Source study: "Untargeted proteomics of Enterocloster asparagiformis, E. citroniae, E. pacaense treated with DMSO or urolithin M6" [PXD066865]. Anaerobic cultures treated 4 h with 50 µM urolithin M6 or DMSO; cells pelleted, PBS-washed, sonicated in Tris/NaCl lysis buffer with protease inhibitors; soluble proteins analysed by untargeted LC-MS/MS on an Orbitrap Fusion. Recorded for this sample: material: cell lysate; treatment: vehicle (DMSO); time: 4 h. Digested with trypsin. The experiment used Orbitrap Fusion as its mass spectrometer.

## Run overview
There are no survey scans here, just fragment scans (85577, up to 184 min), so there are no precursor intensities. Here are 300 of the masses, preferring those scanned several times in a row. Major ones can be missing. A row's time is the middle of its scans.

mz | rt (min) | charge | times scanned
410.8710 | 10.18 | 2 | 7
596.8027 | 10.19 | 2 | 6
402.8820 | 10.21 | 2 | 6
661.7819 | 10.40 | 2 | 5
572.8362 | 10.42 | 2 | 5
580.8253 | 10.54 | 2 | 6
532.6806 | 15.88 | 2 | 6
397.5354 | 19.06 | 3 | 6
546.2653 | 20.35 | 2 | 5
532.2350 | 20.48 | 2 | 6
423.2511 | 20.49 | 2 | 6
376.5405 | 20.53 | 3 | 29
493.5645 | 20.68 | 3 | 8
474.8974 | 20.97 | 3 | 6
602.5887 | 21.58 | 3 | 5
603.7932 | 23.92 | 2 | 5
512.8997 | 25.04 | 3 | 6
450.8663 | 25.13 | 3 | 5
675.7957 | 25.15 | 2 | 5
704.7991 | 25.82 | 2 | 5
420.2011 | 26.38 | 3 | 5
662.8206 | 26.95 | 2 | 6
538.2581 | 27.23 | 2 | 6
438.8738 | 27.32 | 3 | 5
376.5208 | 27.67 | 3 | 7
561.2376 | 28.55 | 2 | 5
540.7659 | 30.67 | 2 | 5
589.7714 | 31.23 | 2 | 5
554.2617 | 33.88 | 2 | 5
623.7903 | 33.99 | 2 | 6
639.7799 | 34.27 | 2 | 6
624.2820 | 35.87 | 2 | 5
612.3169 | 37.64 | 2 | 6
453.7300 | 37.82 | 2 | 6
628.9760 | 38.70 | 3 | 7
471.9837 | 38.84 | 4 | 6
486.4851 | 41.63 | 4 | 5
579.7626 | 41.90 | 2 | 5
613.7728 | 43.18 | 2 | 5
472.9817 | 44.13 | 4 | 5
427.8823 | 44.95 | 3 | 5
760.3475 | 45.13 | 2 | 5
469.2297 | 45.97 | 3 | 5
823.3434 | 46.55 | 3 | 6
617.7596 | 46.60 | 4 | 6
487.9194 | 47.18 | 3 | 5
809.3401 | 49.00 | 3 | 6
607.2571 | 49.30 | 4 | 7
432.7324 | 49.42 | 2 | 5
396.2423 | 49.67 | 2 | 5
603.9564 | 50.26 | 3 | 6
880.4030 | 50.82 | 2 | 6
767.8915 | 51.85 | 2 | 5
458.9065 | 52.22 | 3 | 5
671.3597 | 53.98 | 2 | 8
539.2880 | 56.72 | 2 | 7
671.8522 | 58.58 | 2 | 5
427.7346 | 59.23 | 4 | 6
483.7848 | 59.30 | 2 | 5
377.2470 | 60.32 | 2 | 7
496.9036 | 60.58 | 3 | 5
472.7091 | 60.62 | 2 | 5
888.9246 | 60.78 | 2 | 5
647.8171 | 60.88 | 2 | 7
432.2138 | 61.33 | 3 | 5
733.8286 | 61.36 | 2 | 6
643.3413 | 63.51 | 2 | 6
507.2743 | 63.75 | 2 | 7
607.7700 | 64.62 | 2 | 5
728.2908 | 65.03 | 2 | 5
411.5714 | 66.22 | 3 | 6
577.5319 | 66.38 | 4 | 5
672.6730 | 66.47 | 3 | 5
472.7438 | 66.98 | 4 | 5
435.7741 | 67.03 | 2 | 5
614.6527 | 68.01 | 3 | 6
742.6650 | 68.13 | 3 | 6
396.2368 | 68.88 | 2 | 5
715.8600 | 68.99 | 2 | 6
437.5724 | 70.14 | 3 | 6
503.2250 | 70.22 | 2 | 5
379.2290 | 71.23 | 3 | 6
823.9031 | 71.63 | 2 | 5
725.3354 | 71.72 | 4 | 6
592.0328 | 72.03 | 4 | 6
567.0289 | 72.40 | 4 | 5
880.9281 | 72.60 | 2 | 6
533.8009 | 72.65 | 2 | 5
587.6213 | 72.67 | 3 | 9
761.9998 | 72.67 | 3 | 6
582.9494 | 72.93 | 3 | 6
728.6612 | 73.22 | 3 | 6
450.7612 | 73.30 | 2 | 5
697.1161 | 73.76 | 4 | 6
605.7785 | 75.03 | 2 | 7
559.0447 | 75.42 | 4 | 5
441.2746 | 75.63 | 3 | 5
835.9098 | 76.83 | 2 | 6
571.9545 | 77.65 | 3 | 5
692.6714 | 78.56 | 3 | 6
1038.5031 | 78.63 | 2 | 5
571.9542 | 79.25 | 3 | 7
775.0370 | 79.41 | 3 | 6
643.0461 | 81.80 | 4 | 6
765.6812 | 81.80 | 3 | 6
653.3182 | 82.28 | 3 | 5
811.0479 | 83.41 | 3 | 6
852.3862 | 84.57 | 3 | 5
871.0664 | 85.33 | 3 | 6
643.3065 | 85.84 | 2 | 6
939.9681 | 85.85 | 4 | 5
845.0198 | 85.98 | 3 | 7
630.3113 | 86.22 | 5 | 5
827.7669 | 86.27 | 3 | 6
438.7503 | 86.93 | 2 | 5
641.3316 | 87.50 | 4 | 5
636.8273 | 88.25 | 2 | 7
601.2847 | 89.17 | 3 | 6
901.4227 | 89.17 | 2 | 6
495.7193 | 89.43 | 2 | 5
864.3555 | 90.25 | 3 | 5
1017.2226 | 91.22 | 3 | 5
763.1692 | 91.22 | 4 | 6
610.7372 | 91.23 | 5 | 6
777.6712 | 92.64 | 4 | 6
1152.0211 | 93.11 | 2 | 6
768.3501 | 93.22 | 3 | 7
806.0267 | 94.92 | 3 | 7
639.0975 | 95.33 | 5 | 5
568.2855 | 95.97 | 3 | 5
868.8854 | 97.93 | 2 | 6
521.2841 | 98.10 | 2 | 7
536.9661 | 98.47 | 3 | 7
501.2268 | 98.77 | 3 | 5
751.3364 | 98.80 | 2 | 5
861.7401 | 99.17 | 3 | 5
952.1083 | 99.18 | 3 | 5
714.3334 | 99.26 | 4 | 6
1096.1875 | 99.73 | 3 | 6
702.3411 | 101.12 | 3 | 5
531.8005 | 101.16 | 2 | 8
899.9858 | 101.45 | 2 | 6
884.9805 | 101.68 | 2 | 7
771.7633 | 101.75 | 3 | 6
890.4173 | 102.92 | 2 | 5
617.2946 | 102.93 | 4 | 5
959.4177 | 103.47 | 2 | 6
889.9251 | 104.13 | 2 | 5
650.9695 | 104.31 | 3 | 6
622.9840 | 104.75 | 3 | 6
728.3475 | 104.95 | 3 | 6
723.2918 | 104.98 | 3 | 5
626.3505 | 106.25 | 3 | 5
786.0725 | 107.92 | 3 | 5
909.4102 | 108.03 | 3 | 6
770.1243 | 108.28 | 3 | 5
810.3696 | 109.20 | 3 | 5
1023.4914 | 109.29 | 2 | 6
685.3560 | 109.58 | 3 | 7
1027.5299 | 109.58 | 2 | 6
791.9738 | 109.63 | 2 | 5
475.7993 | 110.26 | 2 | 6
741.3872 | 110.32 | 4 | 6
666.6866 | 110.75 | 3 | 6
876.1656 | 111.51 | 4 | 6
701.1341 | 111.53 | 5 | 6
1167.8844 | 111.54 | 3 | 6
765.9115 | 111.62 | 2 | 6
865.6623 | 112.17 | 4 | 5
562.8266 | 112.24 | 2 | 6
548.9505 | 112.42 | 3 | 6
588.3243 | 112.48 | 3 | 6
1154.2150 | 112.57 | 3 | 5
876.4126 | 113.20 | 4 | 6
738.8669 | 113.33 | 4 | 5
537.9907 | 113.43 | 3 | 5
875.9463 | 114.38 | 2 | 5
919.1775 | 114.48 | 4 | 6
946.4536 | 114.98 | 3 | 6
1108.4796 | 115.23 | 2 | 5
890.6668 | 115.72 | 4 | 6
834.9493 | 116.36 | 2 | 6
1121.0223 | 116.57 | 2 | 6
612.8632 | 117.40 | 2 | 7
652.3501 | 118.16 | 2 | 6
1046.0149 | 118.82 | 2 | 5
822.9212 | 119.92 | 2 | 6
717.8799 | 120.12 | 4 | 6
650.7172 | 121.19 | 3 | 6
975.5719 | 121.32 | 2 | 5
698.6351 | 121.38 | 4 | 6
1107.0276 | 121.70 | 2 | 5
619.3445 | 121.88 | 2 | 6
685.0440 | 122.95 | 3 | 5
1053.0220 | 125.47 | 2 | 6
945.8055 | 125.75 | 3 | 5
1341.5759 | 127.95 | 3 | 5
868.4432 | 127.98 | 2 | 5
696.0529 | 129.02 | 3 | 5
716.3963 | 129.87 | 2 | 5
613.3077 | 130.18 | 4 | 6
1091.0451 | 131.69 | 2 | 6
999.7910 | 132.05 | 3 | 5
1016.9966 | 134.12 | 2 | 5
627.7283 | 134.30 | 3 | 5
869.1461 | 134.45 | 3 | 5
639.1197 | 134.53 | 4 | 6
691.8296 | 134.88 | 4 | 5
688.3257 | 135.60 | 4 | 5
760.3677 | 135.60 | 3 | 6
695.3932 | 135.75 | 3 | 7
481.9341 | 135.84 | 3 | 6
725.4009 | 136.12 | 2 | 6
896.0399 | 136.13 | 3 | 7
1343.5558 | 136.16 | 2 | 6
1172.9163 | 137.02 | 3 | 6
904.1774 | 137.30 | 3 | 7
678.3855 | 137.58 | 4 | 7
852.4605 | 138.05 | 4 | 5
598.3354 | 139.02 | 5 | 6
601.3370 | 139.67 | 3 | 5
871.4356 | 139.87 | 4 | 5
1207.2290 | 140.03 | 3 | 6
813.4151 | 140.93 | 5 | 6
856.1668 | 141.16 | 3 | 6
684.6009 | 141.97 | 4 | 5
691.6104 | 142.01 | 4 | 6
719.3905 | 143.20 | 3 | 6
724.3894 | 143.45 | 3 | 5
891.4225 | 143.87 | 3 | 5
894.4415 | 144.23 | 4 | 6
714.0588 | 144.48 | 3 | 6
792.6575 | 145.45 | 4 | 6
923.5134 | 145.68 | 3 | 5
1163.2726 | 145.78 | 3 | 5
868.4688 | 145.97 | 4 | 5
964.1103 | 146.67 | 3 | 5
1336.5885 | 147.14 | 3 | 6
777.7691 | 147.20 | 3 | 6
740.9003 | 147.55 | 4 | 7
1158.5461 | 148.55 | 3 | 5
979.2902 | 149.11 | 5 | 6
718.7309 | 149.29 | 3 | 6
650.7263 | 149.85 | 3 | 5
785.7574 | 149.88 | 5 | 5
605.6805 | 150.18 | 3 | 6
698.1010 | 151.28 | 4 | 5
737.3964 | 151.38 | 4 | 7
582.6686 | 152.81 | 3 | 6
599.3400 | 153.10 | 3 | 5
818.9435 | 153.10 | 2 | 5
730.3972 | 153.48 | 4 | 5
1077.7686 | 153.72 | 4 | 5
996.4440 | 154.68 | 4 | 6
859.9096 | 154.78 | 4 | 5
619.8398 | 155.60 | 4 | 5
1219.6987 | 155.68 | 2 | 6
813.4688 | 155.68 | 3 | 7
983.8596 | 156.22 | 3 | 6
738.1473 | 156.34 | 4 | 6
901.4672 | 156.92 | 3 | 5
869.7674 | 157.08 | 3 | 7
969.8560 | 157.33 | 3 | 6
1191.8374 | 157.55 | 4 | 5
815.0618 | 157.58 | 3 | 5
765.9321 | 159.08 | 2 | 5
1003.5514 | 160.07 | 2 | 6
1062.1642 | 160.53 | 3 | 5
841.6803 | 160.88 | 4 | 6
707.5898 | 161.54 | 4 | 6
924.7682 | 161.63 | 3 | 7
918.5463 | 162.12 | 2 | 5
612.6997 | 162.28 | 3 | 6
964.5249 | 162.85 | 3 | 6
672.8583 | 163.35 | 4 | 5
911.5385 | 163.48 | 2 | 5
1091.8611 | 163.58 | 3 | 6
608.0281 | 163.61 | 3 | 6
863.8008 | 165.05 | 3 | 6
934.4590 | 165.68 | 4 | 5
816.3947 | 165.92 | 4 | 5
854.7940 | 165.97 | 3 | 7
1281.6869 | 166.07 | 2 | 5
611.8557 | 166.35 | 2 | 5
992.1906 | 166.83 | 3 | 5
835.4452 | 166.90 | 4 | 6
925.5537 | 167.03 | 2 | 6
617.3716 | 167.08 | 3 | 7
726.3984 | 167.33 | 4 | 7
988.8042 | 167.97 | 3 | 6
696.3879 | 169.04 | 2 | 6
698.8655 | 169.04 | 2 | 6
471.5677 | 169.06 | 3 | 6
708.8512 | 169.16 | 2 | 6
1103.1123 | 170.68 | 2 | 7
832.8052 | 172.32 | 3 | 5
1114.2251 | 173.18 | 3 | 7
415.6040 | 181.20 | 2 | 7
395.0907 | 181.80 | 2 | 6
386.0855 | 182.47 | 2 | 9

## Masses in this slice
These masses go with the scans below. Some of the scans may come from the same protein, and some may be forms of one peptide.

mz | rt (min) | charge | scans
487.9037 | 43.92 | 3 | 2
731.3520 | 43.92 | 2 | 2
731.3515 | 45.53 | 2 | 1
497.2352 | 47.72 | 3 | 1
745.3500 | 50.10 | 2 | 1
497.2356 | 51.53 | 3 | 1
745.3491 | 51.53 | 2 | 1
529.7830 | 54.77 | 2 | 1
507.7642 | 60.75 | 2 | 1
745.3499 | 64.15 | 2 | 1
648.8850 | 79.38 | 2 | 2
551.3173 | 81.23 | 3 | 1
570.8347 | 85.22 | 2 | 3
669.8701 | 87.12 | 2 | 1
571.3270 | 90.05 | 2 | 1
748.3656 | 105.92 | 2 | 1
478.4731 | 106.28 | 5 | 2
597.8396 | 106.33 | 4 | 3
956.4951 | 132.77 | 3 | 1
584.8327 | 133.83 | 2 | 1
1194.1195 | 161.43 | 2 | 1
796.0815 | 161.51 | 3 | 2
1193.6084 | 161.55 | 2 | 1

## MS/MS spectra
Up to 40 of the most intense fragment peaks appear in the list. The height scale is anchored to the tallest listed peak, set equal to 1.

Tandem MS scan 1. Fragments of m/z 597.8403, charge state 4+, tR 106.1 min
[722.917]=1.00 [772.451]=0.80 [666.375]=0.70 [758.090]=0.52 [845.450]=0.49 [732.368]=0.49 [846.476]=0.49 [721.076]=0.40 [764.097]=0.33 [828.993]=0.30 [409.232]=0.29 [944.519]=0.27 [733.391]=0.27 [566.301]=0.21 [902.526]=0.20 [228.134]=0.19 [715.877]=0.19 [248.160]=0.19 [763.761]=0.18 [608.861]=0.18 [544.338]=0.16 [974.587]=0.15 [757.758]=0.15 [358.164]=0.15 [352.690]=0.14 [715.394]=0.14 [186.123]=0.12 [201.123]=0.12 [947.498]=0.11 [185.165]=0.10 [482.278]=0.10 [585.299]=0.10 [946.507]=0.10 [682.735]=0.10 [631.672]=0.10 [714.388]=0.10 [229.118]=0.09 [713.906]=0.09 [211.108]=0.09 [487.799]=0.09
Fragment annotation: none
Interpretation: unidentified

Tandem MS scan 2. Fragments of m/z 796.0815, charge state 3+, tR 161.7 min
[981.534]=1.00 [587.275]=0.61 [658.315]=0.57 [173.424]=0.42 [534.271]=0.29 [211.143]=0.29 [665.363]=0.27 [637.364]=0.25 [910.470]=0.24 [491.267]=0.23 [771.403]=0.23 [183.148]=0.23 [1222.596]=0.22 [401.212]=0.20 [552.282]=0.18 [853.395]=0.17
Fragment annotation: 183.148 [internal LP-CO], 211.143 [internal LP], 401.212 [y3], 491.267 [y9²⁺], 587.275 [y5], 658.315 [y6], 771.403 [y7], 981.534 [y9]
Interpretation: GTDIGPQFLEYALPLIAGEPER
Conf.: tentative

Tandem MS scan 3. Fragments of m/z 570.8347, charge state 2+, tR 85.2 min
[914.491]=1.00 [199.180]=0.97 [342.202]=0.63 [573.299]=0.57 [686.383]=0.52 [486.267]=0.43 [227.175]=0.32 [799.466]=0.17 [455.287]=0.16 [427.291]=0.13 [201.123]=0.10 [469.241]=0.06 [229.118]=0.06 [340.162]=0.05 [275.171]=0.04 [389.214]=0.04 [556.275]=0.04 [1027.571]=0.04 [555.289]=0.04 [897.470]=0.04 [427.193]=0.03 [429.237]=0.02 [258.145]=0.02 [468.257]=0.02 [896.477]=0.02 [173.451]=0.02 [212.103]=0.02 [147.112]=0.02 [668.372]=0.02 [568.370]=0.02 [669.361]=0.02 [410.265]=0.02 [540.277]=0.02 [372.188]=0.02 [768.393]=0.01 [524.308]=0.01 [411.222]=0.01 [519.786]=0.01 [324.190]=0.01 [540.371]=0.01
Fragment annotation: 147.112 [y1], 199.180 [a2], 201.123 [internal IS], 212.103 [internal PN], 227.175 [b2], 229.118 [internal ID], 258.145 [y2-NH3], 275.171 [y2], 324.190 [b3-H2O], 340.162 [internal PNQ], 342.202 [b3], 372.188 [y3-NH3], 389.214 [y3], 427.193 [internal SPNQ], 427.291 [a4], 429.237 [internal DIIS], 455.287 [b4], 468.257 [y4-H2O], 469.241 [y4-NH3], 486.267 [y4], 540.371 [a5], 555.289 [y5-H2O], 556.275 [y5-NH3], 568.370 [b5], 573.299 [y5], 668.372 [y6-H2O], 669.361 [y6-NH3], 686.383 [y6], 799.466 [y7], 896.477 [y8-H2O], 897.470 [y8-NH3], 914.491 [y8], 1027.571 [y9]
Interpretation: LIDIISPNQK
Conf.: confident

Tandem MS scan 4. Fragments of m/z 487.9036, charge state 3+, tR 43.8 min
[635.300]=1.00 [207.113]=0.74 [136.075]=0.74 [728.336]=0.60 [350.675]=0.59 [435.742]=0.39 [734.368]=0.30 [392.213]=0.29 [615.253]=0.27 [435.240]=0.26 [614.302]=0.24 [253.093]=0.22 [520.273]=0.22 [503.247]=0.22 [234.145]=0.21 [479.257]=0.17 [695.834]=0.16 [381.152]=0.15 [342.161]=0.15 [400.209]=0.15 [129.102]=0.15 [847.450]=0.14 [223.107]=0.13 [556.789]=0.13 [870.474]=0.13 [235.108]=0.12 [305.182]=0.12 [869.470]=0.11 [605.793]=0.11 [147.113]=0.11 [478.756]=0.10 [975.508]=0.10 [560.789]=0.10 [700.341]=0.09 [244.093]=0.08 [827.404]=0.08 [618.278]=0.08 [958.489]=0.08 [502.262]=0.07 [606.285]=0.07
Fragment annotation: 129.102 [y1-H2O], 136.075 [Imm-Y], 147.113 [y1], 207.113 [a2], 234.145 [y2], 235.108 [b2], 244.093 [internal DQ], 253.093 [internal DH], 305.182 [y3], 381.152 [internal DHQ], 392.213 [y4], 479.257 [y9-H2O²⁺], 502.262 [y5-H2O], 503.247 [y5-NH3], 520.273 [y5], 556.789 [y10²⁺], 605.793 [y11-NH3²⁺], 614.302 [y11²⁺], 615.253 [b5], 618.278 [y6-NH3], 635.300 [y6], 695.834 [y12²⁺], 700.341 [a6], 728.336 [b6], 734.368 [y7], 827.404 [b7], 847.450 [y8], 958.489 [y9-NH3], 975.508 [y9]
Interpretation: AYDHQLVDQSASK
Conf.: confident

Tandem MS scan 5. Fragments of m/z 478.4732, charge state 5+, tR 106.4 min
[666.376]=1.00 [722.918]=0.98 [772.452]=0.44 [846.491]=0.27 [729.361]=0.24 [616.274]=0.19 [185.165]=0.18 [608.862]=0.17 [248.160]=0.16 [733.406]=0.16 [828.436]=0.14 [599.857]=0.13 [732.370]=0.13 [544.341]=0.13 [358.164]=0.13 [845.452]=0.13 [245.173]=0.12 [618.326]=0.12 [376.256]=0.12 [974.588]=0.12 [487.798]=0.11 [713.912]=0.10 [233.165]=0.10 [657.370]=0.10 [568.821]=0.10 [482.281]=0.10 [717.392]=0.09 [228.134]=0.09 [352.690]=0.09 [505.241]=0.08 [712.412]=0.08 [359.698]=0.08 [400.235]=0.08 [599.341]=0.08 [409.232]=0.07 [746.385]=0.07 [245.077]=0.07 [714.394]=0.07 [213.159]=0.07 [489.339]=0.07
Fragment annotation: none
Interpretation: unidentified

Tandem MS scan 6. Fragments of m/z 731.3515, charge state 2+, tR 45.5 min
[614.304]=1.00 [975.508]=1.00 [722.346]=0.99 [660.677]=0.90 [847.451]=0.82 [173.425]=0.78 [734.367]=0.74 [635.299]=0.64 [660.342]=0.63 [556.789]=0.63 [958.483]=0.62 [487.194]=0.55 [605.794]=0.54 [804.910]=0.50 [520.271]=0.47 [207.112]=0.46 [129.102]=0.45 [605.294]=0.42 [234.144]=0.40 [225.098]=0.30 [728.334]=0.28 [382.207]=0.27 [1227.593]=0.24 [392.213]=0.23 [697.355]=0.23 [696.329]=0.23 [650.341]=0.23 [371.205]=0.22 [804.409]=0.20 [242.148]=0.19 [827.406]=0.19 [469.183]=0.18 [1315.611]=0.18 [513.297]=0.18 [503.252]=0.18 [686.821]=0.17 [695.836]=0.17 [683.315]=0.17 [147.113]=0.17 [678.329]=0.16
Same neutral mass as scan 4, at another charge, but 2 min later. The peaks in common include scan 4's y5, y6, y7, y8, y9, y10²⁺, y11²⁺ and y12²⁺.
Fragment annotation: 129.102 [y1-H2O], 147.113 [y1], 207.112 [a2], 234.144 [y2], 242.148 [internal QL], 392.213 [y4], 469.183 [b4-H2O], 487.194 [b4], 503.252 [y5-NH3], 520.271 [y5], 556.789 [y10²⁺], 605.294 [y11-H2O²⁺], 605.794 [y11-NH3²⁺], 614.304 [y11²⁺], 635.299 [y6], 686.821 [y12-H2O²⁺], 695.836 [y12²⁺], 722.346 [p-H2O²⁺], 728.334 [b6], 734.367 [y7], 827.406 [b7], 847.451 [y8], 958.483 [y9-NH3], 975.508 [y9], 1227.593 [y11]
Interpretation: AYDHQLVDQSASK
Conf.: confident

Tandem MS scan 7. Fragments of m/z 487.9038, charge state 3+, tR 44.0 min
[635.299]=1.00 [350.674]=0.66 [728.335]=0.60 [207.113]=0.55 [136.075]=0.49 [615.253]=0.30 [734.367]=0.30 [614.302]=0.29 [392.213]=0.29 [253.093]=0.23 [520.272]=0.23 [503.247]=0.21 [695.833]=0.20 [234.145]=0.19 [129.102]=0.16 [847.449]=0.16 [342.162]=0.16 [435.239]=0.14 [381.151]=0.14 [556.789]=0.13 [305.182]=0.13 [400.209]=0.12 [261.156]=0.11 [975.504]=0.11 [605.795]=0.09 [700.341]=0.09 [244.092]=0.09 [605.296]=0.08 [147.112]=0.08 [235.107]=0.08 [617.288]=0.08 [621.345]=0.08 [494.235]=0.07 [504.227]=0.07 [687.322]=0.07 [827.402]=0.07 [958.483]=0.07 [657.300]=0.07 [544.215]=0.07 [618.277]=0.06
Same precursor as scan 4 and at about the same time. The peaks in common include scan 4's y5, y6, y7, y8, y9, y10²⁺, y11²⁺ and y12²⁺.
Fragment annotation: 129.102 [y1-H2O], 136.075 [Imm-Y], 147.112 [y1], 207.113 [a2], 234.145 [y2], 235.107 [b2], 244.092 [internal DQ], 253.093 [internal DH], 305.182 [y3], 381.151 [internal DHQ], 392.213 [y4], 494.235 [internal DHQL], 503.247 [y5-NH3], 520.272 [y5], 544.215 [internal YDHQ], 556.789 [y10²⁺], 605.296 [y11-H2O²⁺], 605.795 [y11-H2O²⁺ 13C], 614.302 [y11²⁺], 615.253 [b5], 617.288 [y6-H2O], 618.277 [y6-NH3], 635.299 [y6], 687.322 [y12-NH3²⁺], 695.833 [y12²⁺], 700.341 [a6], 728.335 [b6], 734.367 [y7], 827.402 [b7], 847.449 [y8], 958.483 [y9-NH3], 975.504 [y9]
Interpretation: AYDHQLVDQSASK
Conf.: confident

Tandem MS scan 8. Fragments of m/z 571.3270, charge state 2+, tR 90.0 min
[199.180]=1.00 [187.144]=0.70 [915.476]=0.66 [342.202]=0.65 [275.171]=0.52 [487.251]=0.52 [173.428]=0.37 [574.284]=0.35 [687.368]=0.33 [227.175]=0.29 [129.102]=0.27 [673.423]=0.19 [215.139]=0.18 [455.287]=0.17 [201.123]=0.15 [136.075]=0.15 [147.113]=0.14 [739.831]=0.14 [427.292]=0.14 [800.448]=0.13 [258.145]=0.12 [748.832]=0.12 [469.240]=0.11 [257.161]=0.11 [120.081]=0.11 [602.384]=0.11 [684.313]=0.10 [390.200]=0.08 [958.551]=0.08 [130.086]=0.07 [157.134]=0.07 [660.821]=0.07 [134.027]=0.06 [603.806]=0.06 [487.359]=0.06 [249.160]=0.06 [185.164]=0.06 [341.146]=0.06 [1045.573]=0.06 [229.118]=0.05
Against scan 3, this peptide measures about 0.98 Da heavier. The peaks in common include scan 3's b2, b3, b4, y1 and y2. Moved by the same mass: that scan's y3 to 390.200, y4 to 487.251, y5 to 574.284, y6 to 687.368, y7 to 800.448.
Fragment annotation: 129.102 [y1-H2O], 130.086 [y1-NH3], 147.113 [y1], 199.180 [a2], 201.123 [internal IS], 227.175 [b2], 229.118 [internal ID], 257.161 [y2-H2O], 258.145 [y2-NH3], 275.171 [y2], 341.146 [internal PN(+0.98)Q], 342.202 [b3], 390.200 [y3], 427.292 [a4], 455.287 [b4], 469.240 [y4-H2O], 487.251 [y4], 574.284 [y5], 687.368 [y6], 800.448 [y7], 915.476 [y8]
Interpretation: LIDIISPN(+0.98)QK
Conf.: confident

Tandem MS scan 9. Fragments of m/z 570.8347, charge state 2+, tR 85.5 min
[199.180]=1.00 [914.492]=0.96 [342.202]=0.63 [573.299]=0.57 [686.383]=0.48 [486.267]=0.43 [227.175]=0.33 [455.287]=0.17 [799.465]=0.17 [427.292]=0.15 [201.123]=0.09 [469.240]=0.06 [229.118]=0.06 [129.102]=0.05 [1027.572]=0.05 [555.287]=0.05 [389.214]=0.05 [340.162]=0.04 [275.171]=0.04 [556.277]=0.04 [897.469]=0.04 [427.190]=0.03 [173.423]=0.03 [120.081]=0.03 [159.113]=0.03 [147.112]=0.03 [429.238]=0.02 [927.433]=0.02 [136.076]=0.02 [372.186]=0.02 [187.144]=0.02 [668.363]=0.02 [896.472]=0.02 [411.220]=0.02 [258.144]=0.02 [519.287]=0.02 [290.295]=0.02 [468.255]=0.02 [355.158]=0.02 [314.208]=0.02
Same precursor as scan 3 and at about the same time. Shared peaks include that scan's y2, y3, y4, y5, y6, y7, y8 and y9.
Fragment annotation: 129.102 [y1-H2O], 147.112 [y1], 199.180 [a2], 201.123 [internal IS], 227.175 [b2], 229.118 [internal ID], 258.144 [y2-NH3], 275.171 [y2], 314.208 [a3], 340.162 [internal PNQ], 342.202 [b3], 372.186 [y3-NH3], 389.214 [y3], 427.190 [internal SPNQ], 427.292 [a4], 455.287 [b4], 468.255 [y4-H2O], 469.240 [y4-NH3], 486.267 [y4], 555.287 [y5-H2O], 556.277 [y5-NH3], 573.299 [y5], 686.383 [y6], 799.465 [y7], 897.469 [y8-NH3], 914.492 [y8], 1027.572 [y9]
Interpretation: LIDIISPNQK
Conf.: confident

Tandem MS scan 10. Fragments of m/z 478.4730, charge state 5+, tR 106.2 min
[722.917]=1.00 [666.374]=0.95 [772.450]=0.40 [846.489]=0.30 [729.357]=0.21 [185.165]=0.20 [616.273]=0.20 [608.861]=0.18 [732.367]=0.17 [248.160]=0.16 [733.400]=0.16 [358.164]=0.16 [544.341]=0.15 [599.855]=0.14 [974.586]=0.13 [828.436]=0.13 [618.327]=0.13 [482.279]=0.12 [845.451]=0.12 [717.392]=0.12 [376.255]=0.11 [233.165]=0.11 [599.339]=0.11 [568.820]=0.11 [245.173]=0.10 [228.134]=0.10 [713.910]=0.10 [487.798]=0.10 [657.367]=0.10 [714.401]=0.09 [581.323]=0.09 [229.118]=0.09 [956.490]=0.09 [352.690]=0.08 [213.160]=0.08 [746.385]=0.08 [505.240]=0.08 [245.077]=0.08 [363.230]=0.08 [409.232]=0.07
Fragment annotation: none
Interpretation: unidentified

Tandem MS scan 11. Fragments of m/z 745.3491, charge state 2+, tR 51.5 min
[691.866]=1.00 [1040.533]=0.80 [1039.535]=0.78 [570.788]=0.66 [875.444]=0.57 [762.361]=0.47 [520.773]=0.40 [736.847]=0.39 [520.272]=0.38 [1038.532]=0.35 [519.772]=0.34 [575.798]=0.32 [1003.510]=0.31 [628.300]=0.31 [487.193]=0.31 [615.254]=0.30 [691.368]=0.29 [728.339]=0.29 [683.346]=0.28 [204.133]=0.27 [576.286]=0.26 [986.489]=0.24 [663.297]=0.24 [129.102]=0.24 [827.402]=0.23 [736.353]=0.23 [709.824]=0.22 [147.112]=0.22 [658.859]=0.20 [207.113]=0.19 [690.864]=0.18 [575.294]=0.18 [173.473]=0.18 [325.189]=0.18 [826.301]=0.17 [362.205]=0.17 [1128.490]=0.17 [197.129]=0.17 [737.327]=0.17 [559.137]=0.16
Fragment annotation: 129.102 [y1-H2O], 147.112 [y1], 207.113 [a2], 487.193 [b4], 570.788 [y10²⁺], 615.254 [b5], 628.300 [y11²⁺], 663.297 [y6], 709.824 [y12²⁺], 728.339 [b6], 736.353 [p-H2O²⁺], 736.847 [p-NH3²⁺], 762.361 [y7], 827.402 [b7], 875.444 [y8], 986.489 [y9-NH3], 1003.510 [y9]
Interpretation: AYDHQLVDQSAS(+27.99)K
Conf.: doubtful
Competing matches: AYDHQLVDQS(+27.99)ASK [doubtful]
Same sequence; the site is what is uncertain.

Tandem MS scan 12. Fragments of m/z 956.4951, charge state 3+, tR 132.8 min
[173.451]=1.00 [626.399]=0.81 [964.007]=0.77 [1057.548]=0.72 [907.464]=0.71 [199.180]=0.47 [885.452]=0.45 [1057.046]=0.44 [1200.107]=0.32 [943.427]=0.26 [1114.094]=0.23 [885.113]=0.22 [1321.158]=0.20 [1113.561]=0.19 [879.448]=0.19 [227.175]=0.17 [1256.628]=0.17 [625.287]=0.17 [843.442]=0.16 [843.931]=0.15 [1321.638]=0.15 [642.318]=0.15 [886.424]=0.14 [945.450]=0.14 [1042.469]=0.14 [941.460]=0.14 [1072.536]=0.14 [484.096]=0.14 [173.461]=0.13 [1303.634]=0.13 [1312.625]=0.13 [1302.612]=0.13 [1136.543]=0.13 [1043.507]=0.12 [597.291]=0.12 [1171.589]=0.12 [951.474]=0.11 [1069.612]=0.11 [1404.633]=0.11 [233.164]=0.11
Fragment annotation: 199.180 [a2], 227.175 [b2], 625.287 [b6-NH3], 626.399 [y5], 642.318 [b6], 843.442 [y15²⁺], 907.464 [y17²⁺], 941.460 [b8], 964.007 [y18²⁺], 1057.046 [y19²⁺], 1057.548 [y19²⁺ 13C], 1069.612 [y9], 1256.628 [y23²⁺], 1312.625 [y24-NH3²⁺], 1321.158 [y24²⁺]
Interpretation: LLENGDLWIGAGTSFSHITNDPLIQR
Conf.: fairly confident

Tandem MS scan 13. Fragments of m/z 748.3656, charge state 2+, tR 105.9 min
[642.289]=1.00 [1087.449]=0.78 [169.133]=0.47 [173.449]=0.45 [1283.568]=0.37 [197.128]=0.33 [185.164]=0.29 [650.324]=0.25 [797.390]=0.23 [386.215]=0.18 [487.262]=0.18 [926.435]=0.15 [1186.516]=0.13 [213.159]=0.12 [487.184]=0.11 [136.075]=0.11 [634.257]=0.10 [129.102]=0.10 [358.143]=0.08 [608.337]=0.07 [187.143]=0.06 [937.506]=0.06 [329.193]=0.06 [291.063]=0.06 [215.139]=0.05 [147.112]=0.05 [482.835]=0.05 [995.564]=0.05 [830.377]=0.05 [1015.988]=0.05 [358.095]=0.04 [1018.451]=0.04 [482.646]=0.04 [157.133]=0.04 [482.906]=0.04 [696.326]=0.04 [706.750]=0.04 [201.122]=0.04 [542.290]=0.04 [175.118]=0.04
Fragment annotation: 136.075 [Imm-Y], 169.133 [internal VP-CO], 175.118 [y1], 185.164 [a2], 197.128 [internal VP], 213.159 [b2], 291.063 [internal C[+58.0055]E], 329.193 [y3], 358.143 [internal PVC[+58.0055]], 386.215 [y4], 487.184 [internal PVC[+58.0055]E], 487.262 [y5], 634.257 [internal PVC[+58.0055]EF], 642.289 [y11²⁺], 650.324 [y6], 797.390 [y7], 926.435 [y8], 1087.449 [y9], 1186.516 [y10], 1283.568 [y11]
Interpretation: IVPVC[+58.0055]EFYTGPGR
Conf.: fairly confident

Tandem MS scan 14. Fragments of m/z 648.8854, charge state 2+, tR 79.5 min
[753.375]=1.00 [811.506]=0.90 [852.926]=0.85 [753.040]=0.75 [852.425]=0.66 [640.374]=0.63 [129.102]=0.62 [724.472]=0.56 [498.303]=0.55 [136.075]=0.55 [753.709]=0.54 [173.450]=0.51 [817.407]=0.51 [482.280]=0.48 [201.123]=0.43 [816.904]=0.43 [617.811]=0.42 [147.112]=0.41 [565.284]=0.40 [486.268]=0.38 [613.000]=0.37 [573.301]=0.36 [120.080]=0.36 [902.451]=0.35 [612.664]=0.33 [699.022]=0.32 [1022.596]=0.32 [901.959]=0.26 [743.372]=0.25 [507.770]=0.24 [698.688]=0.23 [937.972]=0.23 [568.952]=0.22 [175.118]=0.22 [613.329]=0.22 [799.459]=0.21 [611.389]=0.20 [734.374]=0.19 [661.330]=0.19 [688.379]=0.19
Against scan 3, the neutral mass is about 156.10 Da heavier. The peaks in common include scan 3's y1, y4, y5 and y7. Moved by the same mass: scan 3's b3 to 498.303 (b4 here), b4 to 611.389 (b5 here), b5 to 724.472 (b6 here).
Fragment annotation: 129.102 [y1-H2O], 147.112 [y1], 486.268 [y4], 498.303 [b4], 573.301 [y5], 611.389 [b5], 640.374 [p-NH3²⁺], 724.472 [b6], 799.459 [y7], 811.506 [b7], 1022.596 [b9]
Interpretation: RLIDIISPNQK
Conf.: confident

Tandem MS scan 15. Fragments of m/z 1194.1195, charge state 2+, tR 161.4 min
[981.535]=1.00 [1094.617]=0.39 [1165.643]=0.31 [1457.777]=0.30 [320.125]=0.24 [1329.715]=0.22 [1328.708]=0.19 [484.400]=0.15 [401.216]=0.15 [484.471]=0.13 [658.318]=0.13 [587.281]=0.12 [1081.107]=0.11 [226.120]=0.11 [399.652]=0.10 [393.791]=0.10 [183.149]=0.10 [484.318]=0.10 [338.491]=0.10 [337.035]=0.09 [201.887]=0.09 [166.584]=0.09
Fragment annotation: 226.120 [internal PQ], 401.216 [y3], 587.281 [y5], 658.318 [y6], 981.535 [y9], 1094.617 [y10], 1165.643 [y11], 1328.708 [y12], 1329.715 [y12 13C], 1457.777 [y13]
Interpretation: GTDIGPQFLEYALPLIAGEPER picked at isotope +1
Conf.: fairly confident

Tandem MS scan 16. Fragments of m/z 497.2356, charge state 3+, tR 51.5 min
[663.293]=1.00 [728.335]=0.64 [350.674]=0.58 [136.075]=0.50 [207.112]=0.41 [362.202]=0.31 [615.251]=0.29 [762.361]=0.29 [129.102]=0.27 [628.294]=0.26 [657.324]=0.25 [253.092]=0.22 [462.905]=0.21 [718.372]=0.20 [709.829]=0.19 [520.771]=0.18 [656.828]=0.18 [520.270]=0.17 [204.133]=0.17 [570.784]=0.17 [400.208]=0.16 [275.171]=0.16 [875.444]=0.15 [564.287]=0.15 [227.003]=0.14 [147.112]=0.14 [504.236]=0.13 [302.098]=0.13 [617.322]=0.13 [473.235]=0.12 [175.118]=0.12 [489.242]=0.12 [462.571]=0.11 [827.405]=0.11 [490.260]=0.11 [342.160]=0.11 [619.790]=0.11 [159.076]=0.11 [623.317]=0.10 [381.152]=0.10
Fragment annotation: 129.102 [y1-H2O], 136.075 [Imm-Y], 147.112 [y1], 159.076 [internal SA], 207.112 [a2], 253.092 [internal DH], 381.152 [internal DHQ], 570.784 [y10²⁺], 615.251 [b5], 619.790 [y11-NH3²⁺], 628.294 [y11²⁺], 663.293 [y6], 709.829 [y12²⁺], 728.335 [b6], 762.361 [y7], 827.405 [b7], 875.444 [y8]
Interpretation: AYDHQLVDQSAS(+27.99)K
Conf.: tentative
Competing matches: AYDHQLVDQS(+27.99)ASK [doubtful]
Same sequence; the site is what is uncertain.

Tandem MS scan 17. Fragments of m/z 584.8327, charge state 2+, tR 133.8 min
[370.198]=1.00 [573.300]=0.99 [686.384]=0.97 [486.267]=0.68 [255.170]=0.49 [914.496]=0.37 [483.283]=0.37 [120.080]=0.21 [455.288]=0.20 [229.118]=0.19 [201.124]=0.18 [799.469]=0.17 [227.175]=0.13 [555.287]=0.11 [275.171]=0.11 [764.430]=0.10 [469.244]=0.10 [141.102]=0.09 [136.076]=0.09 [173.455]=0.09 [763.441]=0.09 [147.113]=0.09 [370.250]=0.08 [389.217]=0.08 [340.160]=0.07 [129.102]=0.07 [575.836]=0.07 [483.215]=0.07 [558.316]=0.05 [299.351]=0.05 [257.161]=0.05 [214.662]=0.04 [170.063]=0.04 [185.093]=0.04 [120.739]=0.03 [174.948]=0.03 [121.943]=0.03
Against scan 3, the neutral mass is about 28.00 Da heavier. Recurring here: scan 3's y1, y2, y3, y4, y5, y6, y7 and y8. Shifted by that mass: that scan's b2 to 255.170, b3 to 370.198, b4 to 483.283.
Fragment annotation: 129.102 [y1-H2O], 147.113 [y1], 185.093 [internal SP], 201.124 [internal IS], 227.175 [a2], 229.118 [internal ID], 255.170 [b2], 257.161 [y2-H2O], 275.171 [y2], 340.160 [internal PNQ], 370.198 [b3], 389.217 [y3], 455.288 [a4], 469.244 [y4-NH3], 483.283 [b4], 486.267 [y4], 555.287 [y5-H2O], 573.300 [y5], 686.384 [y6], 799.469 [y7], 914.496 [y8]
Interpretation: (+27.99)-LIDIISPNQK
Conf.: fairly confident

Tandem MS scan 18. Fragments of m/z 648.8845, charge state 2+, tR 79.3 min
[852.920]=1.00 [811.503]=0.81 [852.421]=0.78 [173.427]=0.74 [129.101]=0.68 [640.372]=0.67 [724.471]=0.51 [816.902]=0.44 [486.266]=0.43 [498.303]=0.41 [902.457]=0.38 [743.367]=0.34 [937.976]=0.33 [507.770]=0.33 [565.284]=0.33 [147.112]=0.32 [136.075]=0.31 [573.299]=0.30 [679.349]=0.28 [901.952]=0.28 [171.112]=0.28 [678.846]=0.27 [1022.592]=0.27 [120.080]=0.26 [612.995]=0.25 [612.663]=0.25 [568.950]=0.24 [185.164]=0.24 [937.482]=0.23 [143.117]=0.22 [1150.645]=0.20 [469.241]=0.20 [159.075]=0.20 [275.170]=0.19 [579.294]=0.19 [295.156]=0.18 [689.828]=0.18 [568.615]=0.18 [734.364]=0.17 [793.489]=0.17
Same precursor as scan 14 and at about the same time. Shared peaks include scan 14's b4, b6, b7, b9, y1, y4 and y5.
Fragment annotation: 129.101 [y1-H2O], 147.112 [y1], 275.170 [y2], 469.241 [y4-NH3], 486.266 [y4], 498.303 [b4], 573.299 [y5], 640.372 [p-NH3²⁺], 724.471 [b6], 793.489 [b7-H2O], 811.503 [b7], 1022.592 [b9], 1150.645 [b10]
Interpretation: RLIDIISPNQK
Conf.: confident

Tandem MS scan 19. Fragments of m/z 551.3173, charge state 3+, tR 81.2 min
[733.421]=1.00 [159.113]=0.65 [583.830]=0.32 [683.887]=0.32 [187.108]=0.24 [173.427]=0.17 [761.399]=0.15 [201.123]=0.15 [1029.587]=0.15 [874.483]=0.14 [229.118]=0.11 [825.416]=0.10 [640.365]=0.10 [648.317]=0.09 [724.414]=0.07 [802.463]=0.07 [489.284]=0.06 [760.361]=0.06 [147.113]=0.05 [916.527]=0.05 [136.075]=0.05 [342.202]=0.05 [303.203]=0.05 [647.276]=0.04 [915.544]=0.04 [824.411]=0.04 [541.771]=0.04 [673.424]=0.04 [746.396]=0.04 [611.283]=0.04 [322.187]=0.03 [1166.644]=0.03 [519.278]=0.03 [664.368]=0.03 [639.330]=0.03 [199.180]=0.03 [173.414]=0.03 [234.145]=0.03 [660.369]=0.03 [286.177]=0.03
Fragment annotation: 147.113 [y1], 159.113 [a2], 187.108 [b2], 201.123 [internal SI], 286.177 [b3], 303.203 [y3], 489.284 [y13³⁺], 583.830 [y10²⁺], 640.365 [y11²⁺], 673.424 [y6], 683.887 [y12²⁺], 724.414 [y13-H2O²⁺], 733.421 [y13²⁺], 802.463 [y7], 915.544 [y8], 1029.587 [y9], 1166.644 [y10]
Interpretation: SVVSIHNIEELKGVK
Conf.: confident

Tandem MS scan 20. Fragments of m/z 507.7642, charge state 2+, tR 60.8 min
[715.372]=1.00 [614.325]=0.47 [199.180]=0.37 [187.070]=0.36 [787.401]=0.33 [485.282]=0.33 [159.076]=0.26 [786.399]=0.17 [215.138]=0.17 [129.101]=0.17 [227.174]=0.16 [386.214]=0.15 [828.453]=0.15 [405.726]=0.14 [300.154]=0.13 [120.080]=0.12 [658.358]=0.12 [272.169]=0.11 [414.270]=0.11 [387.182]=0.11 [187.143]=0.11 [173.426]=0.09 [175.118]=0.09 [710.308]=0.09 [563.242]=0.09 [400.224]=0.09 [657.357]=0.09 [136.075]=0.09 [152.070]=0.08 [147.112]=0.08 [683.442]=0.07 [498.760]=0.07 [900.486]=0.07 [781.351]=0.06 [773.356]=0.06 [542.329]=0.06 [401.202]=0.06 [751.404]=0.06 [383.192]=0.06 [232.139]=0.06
Fragment annotation: 159.076 [a2], 175.118 [y1], 187.070 [b2], 187.143 [internal LT-CO], 215.138 [internal LT], 272.169 [y2], 300.154 [b3], 383.192 [b4-H2O], 386.214 [y3], 401.202 [b4], 405.726 [y7-H2O²⁺], 485.282 [y4], 498.760 [p-H2O²⁺], 614.325 [y5], 715.372 [y6], 828.453 [y7]
Interpretation: DALTEVNPR
Conf.: confident
Looks chimeric with: LLEDGAPAVK, charge 2, m/z 506.79; its peaks: 147.112 [y1], 227.174 [b2], 414.270 [y4], 542.329 [y6], 657.357 [y7], 786.399 [y8]

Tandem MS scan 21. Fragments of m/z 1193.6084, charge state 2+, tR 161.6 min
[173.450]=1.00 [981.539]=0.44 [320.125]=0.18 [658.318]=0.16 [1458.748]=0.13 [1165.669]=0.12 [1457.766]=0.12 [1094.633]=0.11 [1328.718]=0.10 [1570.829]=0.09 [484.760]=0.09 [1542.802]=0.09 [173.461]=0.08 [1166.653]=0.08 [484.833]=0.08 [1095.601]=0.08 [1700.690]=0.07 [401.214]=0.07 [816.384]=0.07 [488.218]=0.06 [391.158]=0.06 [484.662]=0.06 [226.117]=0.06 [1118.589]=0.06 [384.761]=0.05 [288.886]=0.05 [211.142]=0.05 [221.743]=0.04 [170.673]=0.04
Fragment annotation: 401.214 [y3], 658.318 [y6], 816.384 [b8], 981.539 [y9], 1094.633 [y10], 1165.669 [y11], 1328.718 [y12], 1457.766 [y13], 1570.829 [y14]
Interpretation: GTDIGPQFLEYALPLIAGEPER
Conf.: fairly confident

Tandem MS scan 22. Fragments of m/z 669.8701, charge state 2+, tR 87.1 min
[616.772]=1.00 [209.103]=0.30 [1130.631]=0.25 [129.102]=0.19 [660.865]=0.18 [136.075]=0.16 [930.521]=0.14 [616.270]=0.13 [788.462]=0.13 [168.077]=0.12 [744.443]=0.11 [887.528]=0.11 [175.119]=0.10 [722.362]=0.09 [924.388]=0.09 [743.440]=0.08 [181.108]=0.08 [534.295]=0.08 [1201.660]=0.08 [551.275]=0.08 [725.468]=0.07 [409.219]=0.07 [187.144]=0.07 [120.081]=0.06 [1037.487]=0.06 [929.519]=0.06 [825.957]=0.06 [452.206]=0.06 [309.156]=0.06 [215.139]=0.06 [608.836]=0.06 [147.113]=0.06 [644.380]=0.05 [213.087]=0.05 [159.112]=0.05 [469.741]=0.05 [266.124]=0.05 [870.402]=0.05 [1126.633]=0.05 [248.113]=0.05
Fragment annotation: 175.119 [y1], 181.108 [a2], 209.103 [b2], 248.113 [b3-H2O], 266.124 [b3], 452.206 [b4], 551.275 [b5], 660.865 [p-H2O²⁺], 788.462 [y8], 887.528 [y9], 1130.631 [y11], 1201.660 [y12]
Interpretation: HAGWVTAASVLAR
Conf.: confident

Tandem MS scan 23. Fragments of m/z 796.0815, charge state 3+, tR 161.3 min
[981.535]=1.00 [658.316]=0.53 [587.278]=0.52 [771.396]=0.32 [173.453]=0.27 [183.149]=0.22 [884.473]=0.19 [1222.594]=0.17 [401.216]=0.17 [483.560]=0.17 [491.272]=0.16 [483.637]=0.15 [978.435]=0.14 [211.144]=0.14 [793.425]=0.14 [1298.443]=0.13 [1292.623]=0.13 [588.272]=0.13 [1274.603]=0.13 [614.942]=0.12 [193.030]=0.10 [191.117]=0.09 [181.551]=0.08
Same neutral mass as scan 21, in a different charge state and at about the same time. The peaks in common include scan 21's y3, y6 and y9.
Fragment annotation: 183.149 [internal LP-CO], 211.144 [internal LP], 401.216 [y3], 491.272 [y9²⁺], 587.278 [y5], 658.316 [y6], 771.396 [y7], 884.473 [y8], 981.535 [y9], 1274.603 [b12-H2O], 1292.623 [b12]
Interpretation: GTDIGPQFLEYALPLIAGEPER
Conf.: fairly confident

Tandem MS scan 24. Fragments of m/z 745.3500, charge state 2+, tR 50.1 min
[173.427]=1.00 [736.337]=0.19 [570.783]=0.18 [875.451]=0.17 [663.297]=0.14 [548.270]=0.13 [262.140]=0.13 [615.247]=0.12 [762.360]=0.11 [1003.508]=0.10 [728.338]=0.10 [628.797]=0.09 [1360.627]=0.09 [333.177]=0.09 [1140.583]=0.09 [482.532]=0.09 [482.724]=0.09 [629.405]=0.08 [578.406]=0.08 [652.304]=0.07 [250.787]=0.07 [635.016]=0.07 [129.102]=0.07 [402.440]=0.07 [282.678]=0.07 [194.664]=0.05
Against scan 7, the neutral mass is about 28.00 Da heavier. Shared peaks include scan 7's b5 and b6. Moved by the same mass: that scan's y2 to 262.140, y3 to 333.177, y5 to 548.270, y6 to 663.297, y7 to 762.360.
Fragment annotation: 129.102 [y1-H2O], 262.140 [y2], 333.177 [y3], 548.270 [y5], 570.783 [y10²⁺], 615.247 [b5], 663.297 [y6], 728.338 [b6], 736.337 [p-H2O²⁺], 762.360 [y7], 875.451 [y8], 1003.508 [y9], 1140.583 [y10]
Interpretation: AYDHQLVDQSAS(+27.99)K
Conf.: fairly confident

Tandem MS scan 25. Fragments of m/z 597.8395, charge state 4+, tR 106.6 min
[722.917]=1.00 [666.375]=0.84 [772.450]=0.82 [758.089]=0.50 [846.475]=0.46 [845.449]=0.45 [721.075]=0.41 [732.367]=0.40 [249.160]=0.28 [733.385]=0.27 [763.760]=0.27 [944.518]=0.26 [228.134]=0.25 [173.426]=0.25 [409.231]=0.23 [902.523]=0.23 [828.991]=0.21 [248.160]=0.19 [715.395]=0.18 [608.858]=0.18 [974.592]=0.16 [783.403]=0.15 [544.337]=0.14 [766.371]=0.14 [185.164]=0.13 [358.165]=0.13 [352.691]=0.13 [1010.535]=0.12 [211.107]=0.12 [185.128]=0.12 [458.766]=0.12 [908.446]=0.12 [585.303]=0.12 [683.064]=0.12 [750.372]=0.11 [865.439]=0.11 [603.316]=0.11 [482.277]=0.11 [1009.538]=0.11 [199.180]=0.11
Fragment annotation: 211.107 [b2], 409.231 [b7²⁺], 482.277 [b13³⁺], 722.917 [b13²⁺], 772.450 [b14²⁺], 845.449 [y8], 846.475 [y16-NH3²⁺], 944.518 [y9]
Interpretation: (-17.03)-QVLIKDHLISRGTVNASVTTPR
Conf.: doubtful

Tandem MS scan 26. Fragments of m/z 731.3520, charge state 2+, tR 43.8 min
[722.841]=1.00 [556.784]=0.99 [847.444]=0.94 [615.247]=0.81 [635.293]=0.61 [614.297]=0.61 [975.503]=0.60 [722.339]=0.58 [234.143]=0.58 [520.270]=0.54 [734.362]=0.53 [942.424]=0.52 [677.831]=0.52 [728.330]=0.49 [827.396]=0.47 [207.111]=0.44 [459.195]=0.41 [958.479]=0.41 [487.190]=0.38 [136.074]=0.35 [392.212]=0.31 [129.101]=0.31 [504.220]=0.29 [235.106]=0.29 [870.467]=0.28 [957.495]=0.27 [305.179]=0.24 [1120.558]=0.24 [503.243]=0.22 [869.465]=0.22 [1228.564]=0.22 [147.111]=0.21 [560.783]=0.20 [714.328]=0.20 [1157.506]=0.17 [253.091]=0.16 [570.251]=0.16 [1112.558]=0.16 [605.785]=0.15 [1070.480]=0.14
The same neutral mass as scan 7, at another charge and at about the same time. The peaks in common include that scan's y4, y5, y6, y7, y8, y9, y10²⁺ and y11²⁺.
Fragment annotation: 129.101 [y1-H2O], 136.074 [Imm-Y], 147.111 [y1], 207.111 [a2], 234.143 [y2], 235.106 [b2], 253.091 [internal DH], 305.179 [y3], 392.212 [y4], 459.195 [a4], 487.190 [b4], 503.243 [y5-NH3], 520.270 [y5], 556.784 [y10²⁺], 570.251 [b10-H2O²⁺], 614.297 [y11²⁺], 615.247 [b5], 635.293 [y6], 722.339 [p-H2O²⁺], 722.841 [p-H2O²⁺ 13C], 728.330 [b6], 734.362 [y7], 827.396 [b7], 847.444 [y8], 942.424 [b8], 957.495 [y9-H2O], 958.479 [y9-NH3], 975.503 [y9], 1070.480 [b9], 1112.558 [y10], 1157.506 [b10]
Interpretation: AYDHQLVDQSASK
Conf.: confident

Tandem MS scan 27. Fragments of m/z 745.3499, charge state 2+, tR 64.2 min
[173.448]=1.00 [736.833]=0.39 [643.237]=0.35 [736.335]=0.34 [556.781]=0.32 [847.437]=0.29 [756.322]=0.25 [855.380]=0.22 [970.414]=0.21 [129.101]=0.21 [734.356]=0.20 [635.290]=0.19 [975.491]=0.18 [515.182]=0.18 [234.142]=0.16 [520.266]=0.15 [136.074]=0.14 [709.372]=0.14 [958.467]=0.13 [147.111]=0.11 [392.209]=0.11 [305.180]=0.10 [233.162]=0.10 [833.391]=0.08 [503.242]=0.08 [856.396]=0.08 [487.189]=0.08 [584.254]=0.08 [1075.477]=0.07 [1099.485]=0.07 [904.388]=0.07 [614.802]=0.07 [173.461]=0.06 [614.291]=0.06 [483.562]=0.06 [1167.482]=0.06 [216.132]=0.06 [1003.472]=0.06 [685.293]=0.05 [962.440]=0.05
Relative to scan 7, this peptide measures about 28.00 Da heavier. The peaks in common include that scan's y4, y5, y6, y7, y8, y9, y10²⁺ and y11²⁺. Shifted by that mass: scan 7's b5 to 643.237, b6 to 756.322, b7 to 855.380.
Fragment annotation: 129.101 [y1-H2O], 136.074 [Imm-Y], 147.111 [y1], 216.132 [y2-H2O], 234.142 [y2], 305.180 [y3], 392.209 [y4], 487.189 [a4], 503.242 [y5-NH3], 515.182 [b4], 520.266 [y5], 556.781 [y10²⁺], 584.254 [b10-H2O²⁺], 614.291 [y11²⁺], 635.290 [y6], 643.237 [b5], 734.356 [y7], 736.335 [p-H2O²⁺], 736.833 [p-NH3²⁺], 756.322 [b6], 847.437 [y8], 855.380 [b7], 958.467 [y9-NH3], 970.414 [b8], 975.491 [y9], 1167.482 [b10-H2O]
Interpretation: (+27.99)-AYDHQLVDQSASK
Conf.: fairly confident

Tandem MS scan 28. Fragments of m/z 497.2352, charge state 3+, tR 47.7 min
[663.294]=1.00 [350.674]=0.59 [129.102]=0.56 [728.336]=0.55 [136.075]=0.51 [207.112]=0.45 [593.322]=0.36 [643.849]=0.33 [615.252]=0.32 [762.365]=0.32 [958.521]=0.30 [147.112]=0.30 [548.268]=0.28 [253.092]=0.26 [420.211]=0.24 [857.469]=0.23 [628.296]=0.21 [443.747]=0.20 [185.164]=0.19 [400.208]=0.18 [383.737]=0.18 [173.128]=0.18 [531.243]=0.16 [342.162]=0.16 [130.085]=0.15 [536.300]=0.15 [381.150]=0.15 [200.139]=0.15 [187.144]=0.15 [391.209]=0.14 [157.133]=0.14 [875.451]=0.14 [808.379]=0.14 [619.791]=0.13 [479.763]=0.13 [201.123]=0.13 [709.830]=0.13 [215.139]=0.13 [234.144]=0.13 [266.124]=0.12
The same neutral mass as scan 24, at another charge, but 2 min earlier. A modification may sit on another residue here, which would move the fragments between the two sites. Recurring here: scan 24's b5, b6, y5, y6, y7 and y8.
Fragment annotation: 129.102 [y1-H2O], 130.085 [y1-NH3], 136.075 [Imm-Y], 147.112 [y1], 207.112 [a2], 234.144 [y2], 253.092 [internal DH], 266.124 [y5-NH3²⁺], 381.150 [internal DHQ], 420.211 [y4], 531.243 [y5-NH3], 548.268 [y5], 615.252 [b5], 619.791 [y11-NH3²⁺], 628.296 [y11²⁺], 663.294 [y6], 709.830 [y12²⁺], 728.336 [b6], 762.365 [y7], 875.451 [y8]
Interpretation: AYDHQLVDQS(+27.99)ASK
Conf.: fairly confident

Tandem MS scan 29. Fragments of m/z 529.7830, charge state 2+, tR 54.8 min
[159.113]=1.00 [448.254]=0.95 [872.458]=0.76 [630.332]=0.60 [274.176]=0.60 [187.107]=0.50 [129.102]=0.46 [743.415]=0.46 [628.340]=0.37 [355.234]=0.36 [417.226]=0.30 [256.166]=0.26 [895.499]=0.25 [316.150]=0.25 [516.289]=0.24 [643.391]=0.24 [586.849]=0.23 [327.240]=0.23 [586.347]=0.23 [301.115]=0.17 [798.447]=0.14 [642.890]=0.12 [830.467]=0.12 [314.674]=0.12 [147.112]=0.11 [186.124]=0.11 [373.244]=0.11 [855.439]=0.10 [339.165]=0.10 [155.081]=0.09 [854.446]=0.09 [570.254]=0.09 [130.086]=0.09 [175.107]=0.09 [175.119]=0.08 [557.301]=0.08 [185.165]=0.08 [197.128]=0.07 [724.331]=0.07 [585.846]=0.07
Fragment annotation: 159.113 [a2], 175.119 [y1], 187.107 [b2], 316.150 [b3], 516.289 [y4], 630.332 [y5], 743.415 [y6], 854.446 [y7-H2O], 855.439 [y7-NH3], 872.458 [y7]
Interpretation: SVELNVNQR
Conf.: confident

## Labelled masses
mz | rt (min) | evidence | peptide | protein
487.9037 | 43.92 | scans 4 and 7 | AYDHQLVDQSASK | rpsJ
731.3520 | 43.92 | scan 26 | AYDHQLVDQSASK | rpsJ
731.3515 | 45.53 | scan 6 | AYDHQLVDQSASK | rpsJ
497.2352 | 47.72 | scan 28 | AYDHQLVDQS(+27.99)ASK | rpsJ
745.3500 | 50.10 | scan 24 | AYDHQLVDQSAS(+27.99)K | rpsJ
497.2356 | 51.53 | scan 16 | AYDHQLVDQSAS(+27.99)K (only a guess) | rpsJ, if the peptide is right
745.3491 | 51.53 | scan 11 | AYDHQLVDQSAS(+27.99)K (only a guess) | rpsJ, if the peptide is right
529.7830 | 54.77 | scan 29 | SVELNVNQR | pfp
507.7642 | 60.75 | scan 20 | DALTEVNPR | xdhB
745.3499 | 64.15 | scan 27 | (+27.99)-AYDHQLVDQSASK | rpsJ
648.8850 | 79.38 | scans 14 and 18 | RLIDIISPNQK | rpsJ
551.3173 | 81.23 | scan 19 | SVVSIHNIEELKGVK | xdhB
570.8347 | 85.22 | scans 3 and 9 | LIDIISPNQK | rpsJ
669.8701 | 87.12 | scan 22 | HAGWVTAASVLAR | pfp
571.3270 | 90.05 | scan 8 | LIDIISPN(+0.98)QK | rpsJ
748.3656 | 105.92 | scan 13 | IVPVC[+58.0055]EFYTGPGR | xdhB
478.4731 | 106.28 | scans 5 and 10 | unknown | -
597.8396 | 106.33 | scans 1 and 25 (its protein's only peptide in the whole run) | (-17.03)-QVLIKDHLISRGTVNASVTTPR (only a guess) | radC, if the peptide is right (rests on one peptide)
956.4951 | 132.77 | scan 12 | LLENGDLWIGAGTSFSHITNDPLIQR | xdhB
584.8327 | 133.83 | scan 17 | (+27.99)-LIDIISPNQK | rpsJ
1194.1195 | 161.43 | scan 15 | GTDIGPQFLEYALPLIAGEPER picked at isotope +1 | pfp
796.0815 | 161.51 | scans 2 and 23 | GTDIGPQFLEYALPLIAGEPER | pfp
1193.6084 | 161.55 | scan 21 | GTDIGPQFLEYALPLIAGEPER | pfp

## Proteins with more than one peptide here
- Scans 3, 4, 6, 7, 8, 9, 14, 17, 18, 24, 26, 27 and 28: 3 peptides of Small ribosomal subunit protein uS10 (rpsJ, C0CVI7, [Clostridium] asparagiforme). These scans cover residues 12-24 and 72-82 of its 105 residues. Scans 11 and 16 may belong here too.
- Scans 12, 13, 19 and 20: 4 peptides of Xanthine dehydrogenase FAD-binding subunit (xdhB, A0A3E2VNQ5, Enterocloster citroniae). These scans cover residues 48-88, 145-157 and 253-261 of its 296 residues.
- Scans 15, 21, 22, 23 and 29: 3 peptides of Pyrophosphate--fructose 6-phosphate 1-phosphotransferase (pfp, A0A3E2VIV8, Enterocloster citroniae). These scans cover residues 190-202, 292-300 and 372-393 of its 411 residues. Scan 2 may belong here too.